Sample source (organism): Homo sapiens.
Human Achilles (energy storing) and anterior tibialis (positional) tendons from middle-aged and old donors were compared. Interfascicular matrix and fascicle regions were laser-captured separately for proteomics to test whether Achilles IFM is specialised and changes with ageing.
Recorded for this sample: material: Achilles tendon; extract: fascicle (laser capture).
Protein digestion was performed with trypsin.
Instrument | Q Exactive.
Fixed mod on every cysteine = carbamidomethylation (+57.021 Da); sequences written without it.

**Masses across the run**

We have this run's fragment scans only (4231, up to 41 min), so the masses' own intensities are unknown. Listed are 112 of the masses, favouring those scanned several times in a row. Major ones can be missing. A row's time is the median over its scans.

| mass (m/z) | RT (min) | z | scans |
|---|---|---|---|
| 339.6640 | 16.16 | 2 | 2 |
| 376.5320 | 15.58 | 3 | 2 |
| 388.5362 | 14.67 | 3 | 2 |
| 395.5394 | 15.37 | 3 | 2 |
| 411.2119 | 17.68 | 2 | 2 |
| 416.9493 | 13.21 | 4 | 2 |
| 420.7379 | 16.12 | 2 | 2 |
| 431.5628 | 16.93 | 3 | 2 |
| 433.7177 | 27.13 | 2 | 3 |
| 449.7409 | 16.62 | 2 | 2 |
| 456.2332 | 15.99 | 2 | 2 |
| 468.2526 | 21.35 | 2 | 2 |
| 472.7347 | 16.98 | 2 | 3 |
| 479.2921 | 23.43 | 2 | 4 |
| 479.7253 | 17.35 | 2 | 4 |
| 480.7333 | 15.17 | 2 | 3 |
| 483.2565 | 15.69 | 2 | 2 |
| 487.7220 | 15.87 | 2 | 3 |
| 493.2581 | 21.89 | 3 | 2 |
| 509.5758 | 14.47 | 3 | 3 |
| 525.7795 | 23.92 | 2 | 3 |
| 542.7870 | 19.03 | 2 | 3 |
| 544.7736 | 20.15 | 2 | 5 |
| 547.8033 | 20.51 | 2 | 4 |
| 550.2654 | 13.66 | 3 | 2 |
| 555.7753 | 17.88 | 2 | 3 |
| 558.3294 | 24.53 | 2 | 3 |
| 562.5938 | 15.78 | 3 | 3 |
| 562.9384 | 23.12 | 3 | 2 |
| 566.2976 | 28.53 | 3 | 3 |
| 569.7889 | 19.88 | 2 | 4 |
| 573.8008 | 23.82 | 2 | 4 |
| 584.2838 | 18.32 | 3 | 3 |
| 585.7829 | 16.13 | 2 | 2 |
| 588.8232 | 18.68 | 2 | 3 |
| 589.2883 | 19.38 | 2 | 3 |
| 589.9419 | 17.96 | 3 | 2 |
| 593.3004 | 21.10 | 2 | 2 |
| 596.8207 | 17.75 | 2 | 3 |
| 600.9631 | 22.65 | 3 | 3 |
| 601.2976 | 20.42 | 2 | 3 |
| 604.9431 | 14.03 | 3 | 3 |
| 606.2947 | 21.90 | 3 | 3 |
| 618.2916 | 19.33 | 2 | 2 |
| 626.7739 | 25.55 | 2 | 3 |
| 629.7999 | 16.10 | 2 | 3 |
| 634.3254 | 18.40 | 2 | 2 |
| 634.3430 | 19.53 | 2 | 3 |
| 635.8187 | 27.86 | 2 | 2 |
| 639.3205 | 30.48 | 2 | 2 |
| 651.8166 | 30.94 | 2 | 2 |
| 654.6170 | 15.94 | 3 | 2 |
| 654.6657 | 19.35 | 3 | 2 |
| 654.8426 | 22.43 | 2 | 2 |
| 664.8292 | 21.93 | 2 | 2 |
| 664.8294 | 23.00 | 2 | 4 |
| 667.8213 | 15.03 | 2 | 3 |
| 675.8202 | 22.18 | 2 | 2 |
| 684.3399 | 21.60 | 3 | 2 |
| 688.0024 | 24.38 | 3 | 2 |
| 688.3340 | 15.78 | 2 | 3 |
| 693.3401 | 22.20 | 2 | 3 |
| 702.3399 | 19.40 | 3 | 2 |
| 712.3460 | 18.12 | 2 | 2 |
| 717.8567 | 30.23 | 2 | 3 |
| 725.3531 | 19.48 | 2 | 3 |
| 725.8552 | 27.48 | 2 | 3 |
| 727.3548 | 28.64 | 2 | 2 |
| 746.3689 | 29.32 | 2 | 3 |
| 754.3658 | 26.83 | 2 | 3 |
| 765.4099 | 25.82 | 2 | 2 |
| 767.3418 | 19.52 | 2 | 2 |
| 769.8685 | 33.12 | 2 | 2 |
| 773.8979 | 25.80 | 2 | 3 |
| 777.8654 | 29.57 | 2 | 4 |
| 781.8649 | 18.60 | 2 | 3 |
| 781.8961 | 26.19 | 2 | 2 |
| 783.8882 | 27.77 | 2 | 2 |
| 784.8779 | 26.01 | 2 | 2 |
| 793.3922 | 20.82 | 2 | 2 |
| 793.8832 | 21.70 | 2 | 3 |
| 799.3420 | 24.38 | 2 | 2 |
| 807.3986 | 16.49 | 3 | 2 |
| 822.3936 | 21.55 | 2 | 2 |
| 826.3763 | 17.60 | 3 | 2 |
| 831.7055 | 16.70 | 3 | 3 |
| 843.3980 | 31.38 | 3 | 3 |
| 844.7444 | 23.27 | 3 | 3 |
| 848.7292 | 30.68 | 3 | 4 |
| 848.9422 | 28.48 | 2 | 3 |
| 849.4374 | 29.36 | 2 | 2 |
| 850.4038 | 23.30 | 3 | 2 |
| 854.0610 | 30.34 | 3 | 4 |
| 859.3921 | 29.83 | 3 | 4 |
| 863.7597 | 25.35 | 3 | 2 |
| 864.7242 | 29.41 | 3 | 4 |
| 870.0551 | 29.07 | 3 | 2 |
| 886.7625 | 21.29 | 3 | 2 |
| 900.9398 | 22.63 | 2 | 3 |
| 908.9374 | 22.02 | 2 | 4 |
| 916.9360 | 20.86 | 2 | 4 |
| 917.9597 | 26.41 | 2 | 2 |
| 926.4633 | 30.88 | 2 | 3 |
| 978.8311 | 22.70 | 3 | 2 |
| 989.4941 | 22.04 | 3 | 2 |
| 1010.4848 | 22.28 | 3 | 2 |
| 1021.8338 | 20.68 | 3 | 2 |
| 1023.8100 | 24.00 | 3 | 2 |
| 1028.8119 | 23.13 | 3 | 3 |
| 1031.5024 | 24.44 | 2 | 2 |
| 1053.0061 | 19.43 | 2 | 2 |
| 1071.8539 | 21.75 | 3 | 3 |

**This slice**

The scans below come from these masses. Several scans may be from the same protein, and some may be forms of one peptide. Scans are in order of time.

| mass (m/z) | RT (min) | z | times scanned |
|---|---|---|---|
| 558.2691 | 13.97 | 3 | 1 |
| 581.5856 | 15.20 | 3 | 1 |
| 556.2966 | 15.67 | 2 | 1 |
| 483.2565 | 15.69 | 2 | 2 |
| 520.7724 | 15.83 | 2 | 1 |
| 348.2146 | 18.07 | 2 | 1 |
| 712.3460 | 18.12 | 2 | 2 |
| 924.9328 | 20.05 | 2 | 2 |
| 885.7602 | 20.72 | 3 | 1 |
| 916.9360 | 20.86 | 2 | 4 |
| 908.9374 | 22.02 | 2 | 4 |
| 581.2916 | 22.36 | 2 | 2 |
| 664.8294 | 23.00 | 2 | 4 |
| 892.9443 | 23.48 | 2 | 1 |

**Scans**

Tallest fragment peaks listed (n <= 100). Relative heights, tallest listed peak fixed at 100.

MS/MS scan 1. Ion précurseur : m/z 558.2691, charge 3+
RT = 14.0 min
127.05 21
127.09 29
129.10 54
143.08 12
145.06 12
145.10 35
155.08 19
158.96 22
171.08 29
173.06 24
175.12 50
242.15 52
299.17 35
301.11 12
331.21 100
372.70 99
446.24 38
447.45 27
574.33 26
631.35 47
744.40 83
Leading candidate: GDAGP(ox)KGADGSP(ox)GKDGVR
ID confidence: very weak, 35%
From: Collagen alpha-1(I) chain (COL1A1, P02452), if the peptide is right
Annotation: 143.08 is internal GP(ox)-CO | 145.06 is a2 | 171.08 is internal GP(ox) | 173.06 is b2 | 175.12 is y1 | 242.15 is internal P(ox)K | 299.17 is internal GP(ox)K | 301.11 is b4 | 331.21 is y3 | 372.70 is y7 2+ | 446.24 is y4 | 574.33 is y5 | 631.35 is y6 | 744.40 is y7

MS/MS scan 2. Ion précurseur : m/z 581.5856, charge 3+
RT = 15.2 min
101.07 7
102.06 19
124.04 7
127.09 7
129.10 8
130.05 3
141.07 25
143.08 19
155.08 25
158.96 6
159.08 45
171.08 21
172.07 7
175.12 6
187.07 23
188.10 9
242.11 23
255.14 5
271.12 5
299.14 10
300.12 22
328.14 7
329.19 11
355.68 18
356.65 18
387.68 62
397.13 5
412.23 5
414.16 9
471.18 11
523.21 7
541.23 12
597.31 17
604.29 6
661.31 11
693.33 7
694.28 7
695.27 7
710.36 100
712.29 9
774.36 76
Leading candidate: GEP(ox)GSPGENGAP(ox)GQM(ox)GPR
ID confidence: very weak, 25%
Runners-up: GEPGSP(ox)GENGAP(ox)GQM(ox)GPR - very weak, 10%
The peaks do not settle the modification site.
From: Collagen alpha-1(I) chain (COL1A1, P02452), if the peptide is right
Annotation under the best match: 101.07 is immonium Q | 102.06 is immonium E | 127.09 is internal PG-CO | 143.08 is internal P(ox)G-CO | 155.08 is internal PG | 159.08 is a2 | 171.08 is internal P(ox)G | 172.07 is internal NG | 175.12 is y1 | 187.07 is b2 | 242.11 is internal GSP | 255.14 is y2-NH3 | 299.14 is internal P(ox)GQ | 300.12 is b3 | 329.19 is y3 | 355.68 is y7-CH4SO 2+ | 387.68 is y7 2+ | 412.23 is y4-CH4SO | 523.21 is b6-H2O | 541.23 is b6 | 597.31 is y6-CH4SO | 604.29 is y5 | 661.31 is y6 | 710.36 is y7-CH4SO | 774.36 is y7

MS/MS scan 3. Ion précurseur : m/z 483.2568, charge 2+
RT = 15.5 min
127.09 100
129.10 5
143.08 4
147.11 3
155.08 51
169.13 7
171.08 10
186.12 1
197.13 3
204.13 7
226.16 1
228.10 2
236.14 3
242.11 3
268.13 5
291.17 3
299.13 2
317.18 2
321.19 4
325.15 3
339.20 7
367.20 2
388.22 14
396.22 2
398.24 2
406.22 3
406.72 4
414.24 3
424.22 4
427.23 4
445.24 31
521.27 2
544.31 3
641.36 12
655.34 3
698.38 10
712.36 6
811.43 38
Leading candidate: GPP(ox)GPVGPSGK
ID confidence: strong, 90%
From: Collagen alpha-2(V) chain (COL5A2, P05997) (or a close relative)
Annotation: 127.09 is a2 | 129.10 is y1-H2O | 143.08 is internal P(ox)G-CO | 147.11 is y1 | 155.08 is b2 | 169.13 is internal PV-CO | 171.08 is internal P(ox)G | 186.12 is y2-H2O | 197.13 is internal PV | 204.13 is y2 | 242.11 is internal GPS | 268.13 is b3 | 291.17 is y3 | 299.13 is internal GPSG | 321.19 is y7 2+ | 325.15 is b4 | 367.20 is internal P(ox)GPV | 388.22 is y4 | 406.22 is y9 2+ | 424.22 is internal P(ox)GPVG | 427.23 is y5-H2O | 445.24 is y5 | 521.27 is b6 | 544.31 is y6 | 641.36 is y7 | 698.38 is y8 | 811.43 is y9

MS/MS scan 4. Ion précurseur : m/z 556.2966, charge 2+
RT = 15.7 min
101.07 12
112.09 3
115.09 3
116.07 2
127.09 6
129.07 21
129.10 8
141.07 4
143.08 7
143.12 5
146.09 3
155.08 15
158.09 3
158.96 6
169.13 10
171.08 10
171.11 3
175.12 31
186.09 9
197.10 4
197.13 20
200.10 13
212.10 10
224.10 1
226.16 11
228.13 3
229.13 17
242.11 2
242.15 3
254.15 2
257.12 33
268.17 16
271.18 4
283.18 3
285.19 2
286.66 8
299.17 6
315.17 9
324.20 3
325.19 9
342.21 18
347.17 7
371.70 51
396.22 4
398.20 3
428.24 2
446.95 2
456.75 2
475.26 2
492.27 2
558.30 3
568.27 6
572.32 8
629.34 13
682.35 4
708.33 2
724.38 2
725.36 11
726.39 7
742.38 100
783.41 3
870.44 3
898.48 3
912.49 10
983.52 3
Leading candidate: GAAGLP(ox)GPKGDR
ID confidence: weak, 45%
Runners-up: GAAGIP(ox)GPKGDR - weak, 45%
Mass alone cannot separate the I and L versions.
From: Collagen alpha-1(I) chain (COL1A1, P02452)
Annotation under the best match: 101.07 is a2 | 112.09 is immonium R-NH3 | 115.09 is internal AA-CO | 127.09 is internal GP-CO | 129.07 is b2 | 143.08 is internal AA | 143.12 is internal GL-CO | 155.08 is internal GP | 158.09 is y1-NH3 | 171.08 is internal P(ox)G | 171.11 is internal GL | 175.12 is y1 | 200.10 is b3 | 226.16 is internal PK | 229.13 is a4 | 242.15 is internal AGL | 257.12 is b4 | 283.18 is internal GPK | 315.17 is y6 2+ | 347.17 is y3 | 371.70 is y7 2+ | 396.22 is internal P(ox)GPK | 398.20 is internal PKGD | 428.24 is y8 2+ | 456.75 is y9 2+ | 475.26 is y4 | 492.27 is y10 2+ | 568.27 is internal P(ox)GPKGD | 572.32 is y5 | 629.34 is y6 | 724.38 is y7-H2O | 725.36 is y7-NH3 | 742.38 is y7 | 912.49 is y9 | 983.52 is y10

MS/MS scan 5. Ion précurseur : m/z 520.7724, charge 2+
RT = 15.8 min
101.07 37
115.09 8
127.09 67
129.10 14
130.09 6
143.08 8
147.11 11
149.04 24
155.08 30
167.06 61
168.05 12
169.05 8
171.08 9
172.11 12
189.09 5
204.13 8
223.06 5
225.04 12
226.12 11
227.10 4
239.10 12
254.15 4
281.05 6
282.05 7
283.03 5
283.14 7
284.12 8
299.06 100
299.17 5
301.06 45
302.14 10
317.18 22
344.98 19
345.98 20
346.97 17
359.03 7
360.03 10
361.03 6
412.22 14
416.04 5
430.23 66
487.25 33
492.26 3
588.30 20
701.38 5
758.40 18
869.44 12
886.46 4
Leading candidate: GPQGLTGP(ox)P(ox)GK
ID confidence: strong, 90%
From: Collagen alpha-2(XI) chain (COL11A2, P13942)
Annotation: 101.07 is immonium Q | 127.09 is a2 | 129.10 is y1-H2O | 130.09 is y1-NH3 | 147.11 is y1 | 155.08 is b2 | 204.13 is y2 | 283.14 is b3 | 284.12 is internal GP(ox)P(ox) | 299.17 is y3-H2O | 317.18 is y3 | 412.22 is y4-H2O | 430.23 is y4 | 487.25 is y5 | 492.26 is y10 2+ | 588.30 is y6 | 701.38 is y7 | 758.40 is y8 | 869.44 is y9-NH3 | 886.46 is y9

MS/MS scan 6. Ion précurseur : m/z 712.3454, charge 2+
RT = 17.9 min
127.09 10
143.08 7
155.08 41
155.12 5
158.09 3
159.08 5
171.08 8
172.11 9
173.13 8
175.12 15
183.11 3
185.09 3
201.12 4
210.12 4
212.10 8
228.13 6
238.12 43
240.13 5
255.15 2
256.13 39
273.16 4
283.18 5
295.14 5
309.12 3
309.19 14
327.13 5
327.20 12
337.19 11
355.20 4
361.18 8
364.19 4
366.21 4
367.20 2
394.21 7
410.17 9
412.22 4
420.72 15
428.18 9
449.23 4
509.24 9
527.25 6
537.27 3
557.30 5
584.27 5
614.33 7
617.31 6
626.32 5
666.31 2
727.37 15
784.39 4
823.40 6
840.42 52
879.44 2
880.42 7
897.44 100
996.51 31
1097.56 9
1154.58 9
Leading candidate: GDPGTVGP(ox)P(ox)GPVGER
ID confidence: strong, 90%
From: Collagen alpha-2(V) chain (COL5A2, P05997)
Annotation: 127.09 is internal PG-CO | 143.08 is internal GP(ox)-CO | 155.08 is internal PG | 158.09 is y1-NH3 | 159.08 is internal GT | 171.08 is internal GP(ox) | 173.13 is internal TV-CO | 175.12 is y1 | 183.11 is internal TV-H2O | 201.12 is internal TV | 238.12 is internal PGT-H2O | 256.13 is internal PGT | 309.12 is b4-H2O | 327.13 is b4 | 355.20 is internal PGTV | 361.18 is y3 | 364.19 is y7 2+ | 367.20 is internal P(ox)GPV | 410.17 is b5-H2O | 412.22 is internal PGTVG | 420.72 is y8 2+ | 428.18 is b5 | 449.23 is y9 2+ | 509.24 is b6-H2O | 527.25 is b6 | 537.27 is internal P(ox)P(ox)GPVG | 557.30 is y5 | 584.27 is b7 | 614.33 is y6 | 617.31 is y13-H2O 2+ | 626.32 is y13 2+ | 727.37 is y7 | 823.40 is y8-NH3 | 840.42 is y8 | 879.44 is y9-H2O | 880.42 is y9-NH3 | 897.44 is y9 | 996.51 is y10 | 1097.56 is y11 | 1154.58 is y12

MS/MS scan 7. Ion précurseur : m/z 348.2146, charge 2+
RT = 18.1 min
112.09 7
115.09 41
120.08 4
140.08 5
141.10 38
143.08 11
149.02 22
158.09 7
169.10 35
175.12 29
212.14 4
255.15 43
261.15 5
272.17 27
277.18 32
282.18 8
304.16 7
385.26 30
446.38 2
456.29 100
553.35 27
Leading candidate: AAPALPR
ID confidence: very strong, 98%
From: Latent-transforming growth factor beta-binding protein 2 (LTBP2, Q14767)
Annotation: 112.09 is immonium R-NH3 | 115.09 is a2 | 141.10 is internal AP-CO | 143.08 is b2 | 158.09 is y1-NH3 | 169.10 is internal AP | 175.12 is y1 | 212.14 is a3 | 255.15 is y2-NH3 | 272.17 is y2 | 277.18 is y5 2+ | 282.18 is internal PAL | 385.26 is y3 | 456.29 is y4 | 553.35 is y5

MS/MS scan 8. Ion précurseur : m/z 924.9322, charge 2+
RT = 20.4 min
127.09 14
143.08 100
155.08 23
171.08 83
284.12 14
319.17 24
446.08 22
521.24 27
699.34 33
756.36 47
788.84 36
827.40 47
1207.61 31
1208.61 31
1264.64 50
Leading candidate: GP(ox)P(ox)GPM(ox)GPP(ox)GLAGPPGESGR
ID confidence: very weak, 15%
Runners-up: GP(ox)P(ox)GP(ox)MGPP(ox)GLAGPPGESGR - very weak, 10%; GPP(ox)GP(ox)M(ox)GPP(ox)GLAGPPGESGR - very weak, 10%
The peaks do not settle the modification site.
From: Collagen alpha-1(I) chain (COL1A1, P02452), if the peptide is right
Annotation under the best match: 127.09 is internal GP-CO | 143.08 is a2 | 155.08 is internal GP | 171.08 is b2 | 284.12 is b3 | 319.17 is y3 | 521.24 is b6-CH4SO | 699.34 is y7 | 756.36 is y8 | 827.40 is y9 | 1207.61 is y13 | 1208.61 is y13 isotope | 1264.64 is y14

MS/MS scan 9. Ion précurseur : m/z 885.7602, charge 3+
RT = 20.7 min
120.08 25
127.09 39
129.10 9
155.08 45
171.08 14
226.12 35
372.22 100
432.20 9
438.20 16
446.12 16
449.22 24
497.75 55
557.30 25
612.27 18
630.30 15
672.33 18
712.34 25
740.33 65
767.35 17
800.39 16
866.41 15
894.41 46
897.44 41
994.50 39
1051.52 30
Leading candidate: GAPGDRGEPGPP(ox)GPAGFAGPPGADGQPGAK
ID confidence: very weak, 35%
From: Collagen alpha-1(I) chain (COL1A1, P02452), if the peptide is right
Annotation: 120.08 is immonium F | 127.09 is internal PG-CO | 129.10 is y1-H2O | 155.08 is internal PG | 171.08 is internal P(ox)G | 226.12 is b3 | 372.22 is y4 | 438.20 is internal PPGAD | 449.22 is y10 2+ | 497.75 is y11 2+ | 557.30 is y6 | 612.27 is internal PGDRGE | 672.33 is y7 | 712.34 is a8 | 740.33 is b8 | 767.35 is b17 2+ | 800.39 is y9 | 866.41 is a10 | 894.41 is b10 | 897.44 is y10 | 994.50 is y11 | 1051.52 is y12

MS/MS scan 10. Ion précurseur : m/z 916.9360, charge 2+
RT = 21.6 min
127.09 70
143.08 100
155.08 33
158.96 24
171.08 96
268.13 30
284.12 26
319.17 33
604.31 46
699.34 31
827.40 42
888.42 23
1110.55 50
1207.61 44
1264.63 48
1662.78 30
Leading candidate: GP(ox)P(ox)GPMGPP(ox)GLAGPPGESGR
ID confidence: very weak, 20%
Runners-up: GPP(ox)GPM(ox)GPP(ox)GLAGPPGESGR - very weak, 5%; GPP(ox)GP(ox)MGPP(ox)GLAGPPGESGR - very weak, 5%
The peaks do not settle the modification site.
From: Collagen alpha-1(I) chain (COL1A1, P02452), if the peptide is right
Annotation under the best match: 127.09 is internal GP-CO | 143.08 is a2 | 155.08 is internal GP | 171.08 is b2 | 268.13 is internal P(ox)GP | 284.12 is b3 | 319.17 is y3 | 604.31 is y13 2+ | 699.34 is y7 | 827.40 is y9 | 888.42 is y19 2+ | 1110.55 is y12 | 1207.61 is y13 | 1264.63 is y14 | 1662.78 is y18

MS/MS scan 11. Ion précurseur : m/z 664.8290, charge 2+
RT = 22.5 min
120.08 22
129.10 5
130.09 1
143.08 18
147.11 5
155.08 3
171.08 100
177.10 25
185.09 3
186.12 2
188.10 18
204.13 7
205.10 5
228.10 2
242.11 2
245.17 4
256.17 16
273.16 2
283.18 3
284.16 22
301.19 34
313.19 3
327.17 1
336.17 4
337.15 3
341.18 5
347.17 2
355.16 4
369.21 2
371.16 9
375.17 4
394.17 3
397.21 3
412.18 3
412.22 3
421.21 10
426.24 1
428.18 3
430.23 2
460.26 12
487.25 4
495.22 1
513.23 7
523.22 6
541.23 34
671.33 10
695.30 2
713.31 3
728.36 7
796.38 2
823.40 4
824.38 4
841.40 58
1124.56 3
Leading candidate: GFP(ox)GLP(ox)GPSGEPGK
ID confidence: very weak, 35%
Runners-up: GFP(ox)GIP(ox)GPSGEPGK - very weak, 35%
Mass alone cannot separate the I and L versions.
From: Collagen alpha-1(I) chain (COL1A1, P02452) (or a close relative), if the peptide is right
Annotation under the best match: 120.08 is immonium F | 129.10 is y1-H2O | 130.09 is y1-NH3 | 143.08 is internal P(ox)G-CO | 147.11 is y1 | 155.08 is internal GP | 171.08 is internal P(ox)G | 177.10 is a2 | 185.09 is internal PS | 186.12 is y2-H2O | 204.13 is y2 | 205.10 is b2 | 242.11 is internal GPS | 283.18 is y3-H2O | 284.16 is y3-NH3 | 301.19 is y3 | 327.17 is y7-H2O 2+ | 336.17 is y7 2+ | 341.18 is internal GLP(ox)G | 347.17 is a4 | 355.16 is internal P(ox)GPS | 371.16 is internal PSGE | 375.17 is b4 | 397.21 is internal P(ox)GLP(ox) | 412.18 is internal P(ox)GPSG | 412.22 is y4-H2O | 421.21 is y9 2+ | 430.23 is y4 | 487.25 is y5 | 541.23 is internal P(ox)GPSGE | 671.33 is y7 | 728.36 is y8 | 823.40 is y9-H2O | 841.40 is y9 | 1124.56 is y12

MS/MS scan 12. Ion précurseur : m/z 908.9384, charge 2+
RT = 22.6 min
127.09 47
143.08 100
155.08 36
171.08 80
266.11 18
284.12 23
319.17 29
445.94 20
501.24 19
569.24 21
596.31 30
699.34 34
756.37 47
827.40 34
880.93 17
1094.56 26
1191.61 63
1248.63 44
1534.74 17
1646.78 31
Leading candidate: GP(ox)P(ox)GPMGPPGLAGPPGESGR
ID confidence: very weak, 15%
Runners-up: GP(ox)P(ox)GPMGPPGIAGPPGESGR - very weak, 15%
Mass alone cannot separate the I and L versions.
From: Collagen alpha-1(I) chain (COL1A1, P02452), if the peptide is right
Annotation under the best match: 127.09 is internal GP-CO | 143.08 is a2 | 155.08 is internal GP | 171.08 is b2 | 266.11 is b3-H2O | 284.12 is b3 | 319.17 is y3 | 569.24 is b6 | 596.31 is y13 2+ | 699.34 is y7 | 756.37 is y8 | 827.40 is y9 | 1094.56 is y12 | 1191.61 is y13 | 1248.63 is y14 | 1646.78 is y18

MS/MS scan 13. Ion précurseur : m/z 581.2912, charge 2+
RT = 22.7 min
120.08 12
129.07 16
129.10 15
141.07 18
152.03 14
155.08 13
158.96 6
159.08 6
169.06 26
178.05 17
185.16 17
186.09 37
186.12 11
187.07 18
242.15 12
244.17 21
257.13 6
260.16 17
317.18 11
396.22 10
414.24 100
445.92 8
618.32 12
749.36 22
Leading candidate: GQAGVMGFPGP(ox)K
ID confidence: weak, 50%
Runners-up: GQAGVMGFP(ox)GPK - very weak, 25%
The peaks do not settle the modification site.
From: Collagen alpha-1(I) chain (COL1A1, P02452), if the peptide is right
Annotation under the best match: 120.08 is immonium F | 129.07 is internal AG | 129.10 is y1-H2O | 155.08 is internal PG | 169.06 is b2-NH3 | 186.09 is b2 | 242.15 is y2-H2O | 257.13 is b3 | 260.16 is y2 | 317.18 is y3 | 396.22 is y4-H2O | 414.24 is y4 | 618.32 is y6 | 749.36 is y7

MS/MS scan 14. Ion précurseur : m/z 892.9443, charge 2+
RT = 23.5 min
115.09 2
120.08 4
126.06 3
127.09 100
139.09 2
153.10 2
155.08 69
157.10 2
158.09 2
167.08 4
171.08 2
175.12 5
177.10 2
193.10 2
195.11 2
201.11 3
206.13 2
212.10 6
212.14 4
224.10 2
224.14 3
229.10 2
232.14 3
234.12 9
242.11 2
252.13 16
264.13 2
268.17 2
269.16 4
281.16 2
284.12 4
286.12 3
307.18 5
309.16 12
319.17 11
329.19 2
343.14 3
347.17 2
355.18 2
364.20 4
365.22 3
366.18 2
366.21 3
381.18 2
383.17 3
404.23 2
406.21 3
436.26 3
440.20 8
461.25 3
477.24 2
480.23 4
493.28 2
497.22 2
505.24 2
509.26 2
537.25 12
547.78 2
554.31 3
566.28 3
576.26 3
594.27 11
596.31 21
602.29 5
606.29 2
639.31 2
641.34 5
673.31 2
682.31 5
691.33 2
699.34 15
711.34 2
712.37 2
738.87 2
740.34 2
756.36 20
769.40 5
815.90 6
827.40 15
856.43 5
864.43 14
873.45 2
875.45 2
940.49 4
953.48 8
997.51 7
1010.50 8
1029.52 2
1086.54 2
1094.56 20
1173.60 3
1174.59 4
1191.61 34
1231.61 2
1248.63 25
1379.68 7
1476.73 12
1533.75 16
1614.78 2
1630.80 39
Leading candidate: GPPGPMGPPGLAGPPGESGR
ID confidence: weak, 50%
Runners-up: GPPGPMGPPGIAGPPGESGR - weak, 50%
Mass alone cannot separate the I and L versions.
From: Collagen alpha-1(I) chain (COL1A1, P02452)
Annotation under the best match: 127.09 is a2 | 155.08 is b2 | 158.09 is y1-NH3 | 175.12 is y1 | 195.11 is internal PP | 201.11 is internal PM-CO | 224.14 is a3 | 229.10 is internal PM | 232.14 is y2 | 234.12 is b3-H2O | 252.13 is b3 | 268.17 is internal PGL | 281.16 is a4 | 284.12 is internal PGE | 286.12 is internal GPM | 309.16 is b4 | 319.17 is y3 | 343.14 is internal GPMG | 365.22 is internal PPGL | 381.18 is internal PPGE | 383.17 is internal PGPM | 406.21 is b5 | 436.26 is internal PPGLA | 440.20 is internal PGPMG | 480.23 is internal PPGPM | 493.28 is internal PPGLAG | 505.24 is y5 | 509.26 is a6 | 537.25 is b6 | 547.78 is y12 2+ | 566.28 is a7 | 576.26 is b7-H2O | 594.27 is b7 | 596.31 is y13 2+ | 602.29 is y6 | 673.31 is b8-H2O | 682.31 is y7-NH3 | 691.33 is b8 | 699.34 is y7 | 738.87 is y16 2+ | 756.36 is y8 | 815.90 is y18 2+ | 827.40 is y9 | 864.43 is y19 2+ | 940.49 is y10 | 997.51 is y11 | 1029.52 is b12 | 1086.54 is b13 | 1094.56 is y12 | 1173.60 is y13-H2O | 1174.59 is y13-NH3 | 1191.61 is y13 | 1231.61 is y14-NH3 | 1248.63 is y14 | 1379.68 is y15 | 1476.73 is y16 | 1533.75 is y17 | 1630.80 is y18

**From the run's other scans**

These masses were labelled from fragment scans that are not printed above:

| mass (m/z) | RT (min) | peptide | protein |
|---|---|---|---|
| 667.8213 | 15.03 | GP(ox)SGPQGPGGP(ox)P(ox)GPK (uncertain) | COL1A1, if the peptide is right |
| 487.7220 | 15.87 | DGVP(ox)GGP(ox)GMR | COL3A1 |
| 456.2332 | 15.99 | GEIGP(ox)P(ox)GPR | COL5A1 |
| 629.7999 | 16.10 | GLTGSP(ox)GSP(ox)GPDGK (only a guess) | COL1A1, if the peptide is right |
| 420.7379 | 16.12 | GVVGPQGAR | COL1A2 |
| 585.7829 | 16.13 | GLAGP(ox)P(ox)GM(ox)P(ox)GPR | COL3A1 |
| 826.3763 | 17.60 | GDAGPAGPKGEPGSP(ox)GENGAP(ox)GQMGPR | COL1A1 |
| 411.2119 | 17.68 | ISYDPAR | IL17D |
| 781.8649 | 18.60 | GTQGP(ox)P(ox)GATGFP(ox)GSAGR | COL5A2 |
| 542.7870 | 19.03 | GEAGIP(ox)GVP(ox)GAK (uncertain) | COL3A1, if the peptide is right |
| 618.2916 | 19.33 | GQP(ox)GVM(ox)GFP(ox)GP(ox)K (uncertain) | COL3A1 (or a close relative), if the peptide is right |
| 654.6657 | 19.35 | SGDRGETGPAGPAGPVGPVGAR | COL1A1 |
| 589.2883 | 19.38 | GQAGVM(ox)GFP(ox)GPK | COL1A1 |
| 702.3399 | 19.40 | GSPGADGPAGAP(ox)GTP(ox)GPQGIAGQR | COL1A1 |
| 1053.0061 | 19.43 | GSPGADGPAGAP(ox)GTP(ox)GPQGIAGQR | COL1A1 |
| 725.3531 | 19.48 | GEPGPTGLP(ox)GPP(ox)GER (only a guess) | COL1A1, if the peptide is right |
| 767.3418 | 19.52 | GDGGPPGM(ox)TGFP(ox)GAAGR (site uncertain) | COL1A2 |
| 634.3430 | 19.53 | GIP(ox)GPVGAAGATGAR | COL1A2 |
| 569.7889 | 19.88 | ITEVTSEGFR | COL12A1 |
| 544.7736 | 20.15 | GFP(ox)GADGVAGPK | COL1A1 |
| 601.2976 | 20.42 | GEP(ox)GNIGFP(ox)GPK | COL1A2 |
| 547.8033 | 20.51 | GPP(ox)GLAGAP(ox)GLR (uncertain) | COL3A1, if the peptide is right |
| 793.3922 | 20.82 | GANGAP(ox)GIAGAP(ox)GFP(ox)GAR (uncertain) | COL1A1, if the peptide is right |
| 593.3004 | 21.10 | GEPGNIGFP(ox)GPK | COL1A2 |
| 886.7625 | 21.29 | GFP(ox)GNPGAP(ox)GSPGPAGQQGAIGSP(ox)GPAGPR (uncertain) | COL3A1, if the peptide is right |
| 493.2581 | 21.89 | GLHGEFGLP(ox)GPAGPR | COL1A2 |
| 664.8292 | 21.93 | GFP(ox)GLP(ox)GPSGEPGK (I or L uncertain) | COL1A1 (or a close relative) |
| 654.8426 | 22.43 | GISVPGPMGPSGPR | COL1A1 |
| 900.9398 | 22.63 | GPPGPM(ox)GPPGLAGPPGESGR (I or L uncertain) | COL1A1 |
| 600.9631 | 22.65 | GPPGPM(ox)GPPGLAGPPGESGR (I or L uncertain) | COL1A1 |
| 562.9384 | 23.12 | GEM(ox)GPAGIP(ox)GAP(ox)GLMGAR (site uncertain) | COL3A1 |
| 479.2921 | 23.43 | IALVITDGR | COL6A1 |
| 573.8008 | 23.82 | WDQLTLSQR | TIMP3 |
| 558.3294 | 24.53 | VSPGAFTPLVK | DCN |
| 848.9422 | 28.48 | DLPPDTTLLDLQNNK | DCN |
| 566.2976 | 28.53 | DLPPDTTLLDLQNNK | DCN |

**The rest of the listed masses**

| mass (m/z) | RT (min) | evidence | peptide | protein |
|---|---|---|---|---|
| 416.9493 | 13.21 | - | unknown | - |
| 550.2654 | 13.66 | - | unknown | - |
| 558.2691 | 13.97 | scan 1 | GDAGP(ox)KGADGSP(ox)GKDGVR (only a guess) | COL1A1, if the peptide is right |
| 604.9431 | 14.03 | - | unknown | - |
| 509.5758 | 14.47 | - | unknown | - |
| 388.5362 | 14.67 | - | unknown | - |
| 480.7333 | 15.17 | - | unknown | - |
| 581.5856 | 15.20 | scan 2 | GEP(ox)GSPGENGAP(ox)GQM(ox)GPR (only a guess) | COL1A1, if the peptide is right |
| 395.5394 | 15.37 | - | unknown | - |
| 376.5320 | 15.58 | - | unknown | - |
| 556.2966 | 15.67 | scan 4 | GAAGLP(ox)GPKGDR (I or L uncertain) | COL1A1 |
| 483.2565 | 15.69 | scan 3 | GPP(ox)GPVGPSGK | COL5A2 (or a close relative) |
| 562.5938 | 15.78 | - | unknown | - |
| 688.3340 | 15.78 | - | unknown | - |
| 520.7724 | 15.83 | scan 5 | GPQGLTGP(ox)P(ox)GK | COL11A2 |
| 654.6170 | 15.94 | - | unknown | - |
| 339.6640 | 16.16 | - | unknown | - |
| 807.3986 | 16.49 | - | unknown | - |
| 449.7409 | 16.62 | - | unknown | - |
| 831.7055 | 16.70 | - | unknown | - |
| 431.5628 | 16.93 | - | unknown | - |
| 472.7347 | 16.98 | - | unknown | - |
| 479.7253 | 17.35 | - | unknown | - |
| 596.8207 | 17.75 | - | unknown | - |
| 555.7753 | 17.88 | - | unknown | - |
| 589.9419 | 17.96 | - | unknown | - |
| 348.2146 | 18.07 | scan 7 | AAPALPR | LTBP2 |
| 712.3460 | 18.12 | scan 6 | GDPGTVGP(ox)P(ox)GPVGER | COL5A2 |
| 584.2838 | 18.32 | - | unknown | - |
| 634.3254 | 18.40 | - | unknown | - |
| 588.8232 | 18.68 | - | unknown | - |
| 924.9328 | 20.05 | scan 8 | GP(ox)P(ox)GPM(ox)GPP(ox)GLAGPPGESGR (only a guess) | COL1A1, if the peptide is right |
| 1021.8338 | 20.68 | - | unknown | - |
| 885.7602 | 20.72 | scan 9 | GAPGDRGEPGPP(ox)GPAGFAGPPGADGQPGAK (only a guess) | COL1A1, if the peptide is right |
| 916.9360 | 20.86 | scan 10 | GP(ox)P(ox)GPMGPP(ox)GLAGPPGESGR (only a guess) | COL1A1, if the peptide is right |
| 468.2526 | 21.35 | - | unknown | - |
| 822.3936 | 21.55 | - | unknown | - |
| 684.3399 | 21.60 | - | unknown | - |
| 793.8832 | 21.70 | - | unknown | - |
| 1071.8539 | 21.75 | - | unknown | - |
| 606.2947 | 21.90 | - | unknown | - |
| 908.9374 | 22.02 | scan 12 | GP(ox)P(ox)GPMGPPGLAGPPGESGR (only a guess) | COL1A1, if the peptide is right |
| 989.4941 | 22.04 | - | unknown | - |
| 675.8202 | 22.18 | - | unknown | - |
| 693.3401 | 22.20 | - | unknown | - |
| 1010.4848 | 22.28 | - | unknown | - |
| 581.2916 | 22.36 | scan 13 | GQAGVMGFPGP(ox)K (uncertain) | COL1A1, if the peptide is right |
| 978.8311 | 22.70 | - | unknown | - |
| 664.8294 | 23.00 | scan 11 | GFP(ox)GLP(ox)GPSGEPGK (only a guess) | COL1A1 (or a close relative), if the peptide is right |
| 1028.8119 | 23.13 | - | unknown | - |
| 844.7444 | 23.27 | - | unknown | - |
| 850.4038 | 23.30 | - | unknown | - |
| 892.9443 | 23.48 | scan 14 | GPPGPMGPPGLAGPPGESGR (I or L uncertain) | COL1A1 |
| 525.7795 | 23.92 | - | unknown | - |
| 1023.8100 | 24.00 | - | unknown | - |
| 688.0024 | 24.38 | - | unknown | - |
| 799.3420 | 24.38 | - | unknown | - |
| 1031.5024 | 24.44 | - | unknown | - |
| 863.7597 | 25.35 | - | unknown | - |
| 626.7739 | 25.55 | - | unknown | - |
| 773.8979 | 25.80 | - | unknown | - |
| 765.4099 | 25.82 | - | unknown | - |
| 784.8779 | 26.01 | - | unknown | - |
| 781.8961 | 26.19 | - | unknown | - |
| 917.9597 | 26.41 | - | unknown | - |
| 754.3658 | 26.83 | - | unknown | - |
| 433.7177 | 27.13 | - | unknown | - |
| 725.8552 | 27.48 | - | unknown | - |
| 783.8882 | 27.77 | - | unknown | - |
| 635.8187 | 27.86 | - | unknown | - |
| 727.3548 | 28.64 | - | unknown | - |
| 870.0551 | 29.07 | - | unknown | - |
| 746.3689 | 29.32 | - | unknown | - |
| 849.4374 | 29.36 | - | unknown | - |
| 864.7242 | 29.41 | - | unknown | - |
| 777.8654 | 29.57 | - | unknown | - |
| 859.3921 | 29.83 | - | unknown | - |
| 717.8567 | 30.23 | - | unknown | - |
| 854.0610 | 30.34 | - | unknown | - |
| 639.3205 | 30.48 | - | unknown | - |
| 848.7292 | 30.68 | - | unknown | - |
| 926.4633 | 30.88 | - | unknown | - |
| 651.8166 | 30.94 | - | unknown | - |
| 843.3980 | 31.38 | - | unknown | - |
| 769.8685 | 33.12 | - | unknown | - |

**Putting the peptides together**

- Scans 3 and 6: 2 peptides of Collagen alpha-2(V) chain (COL5A2, P05997). These scans cover residues 507-521 and 1176-1186 of its 1499 residues. 1 of the peptides could also come from a close relative.
- Scans 4 and 14: 2 peptides of Collagen alpha-1(I) chain (COL1A1, P02452). These scans cover residues 734-745 and 995-1014 of its 1464 residues. Scans 1, 2, 8, 9, 10, 11, 12 and 13 may belong here too.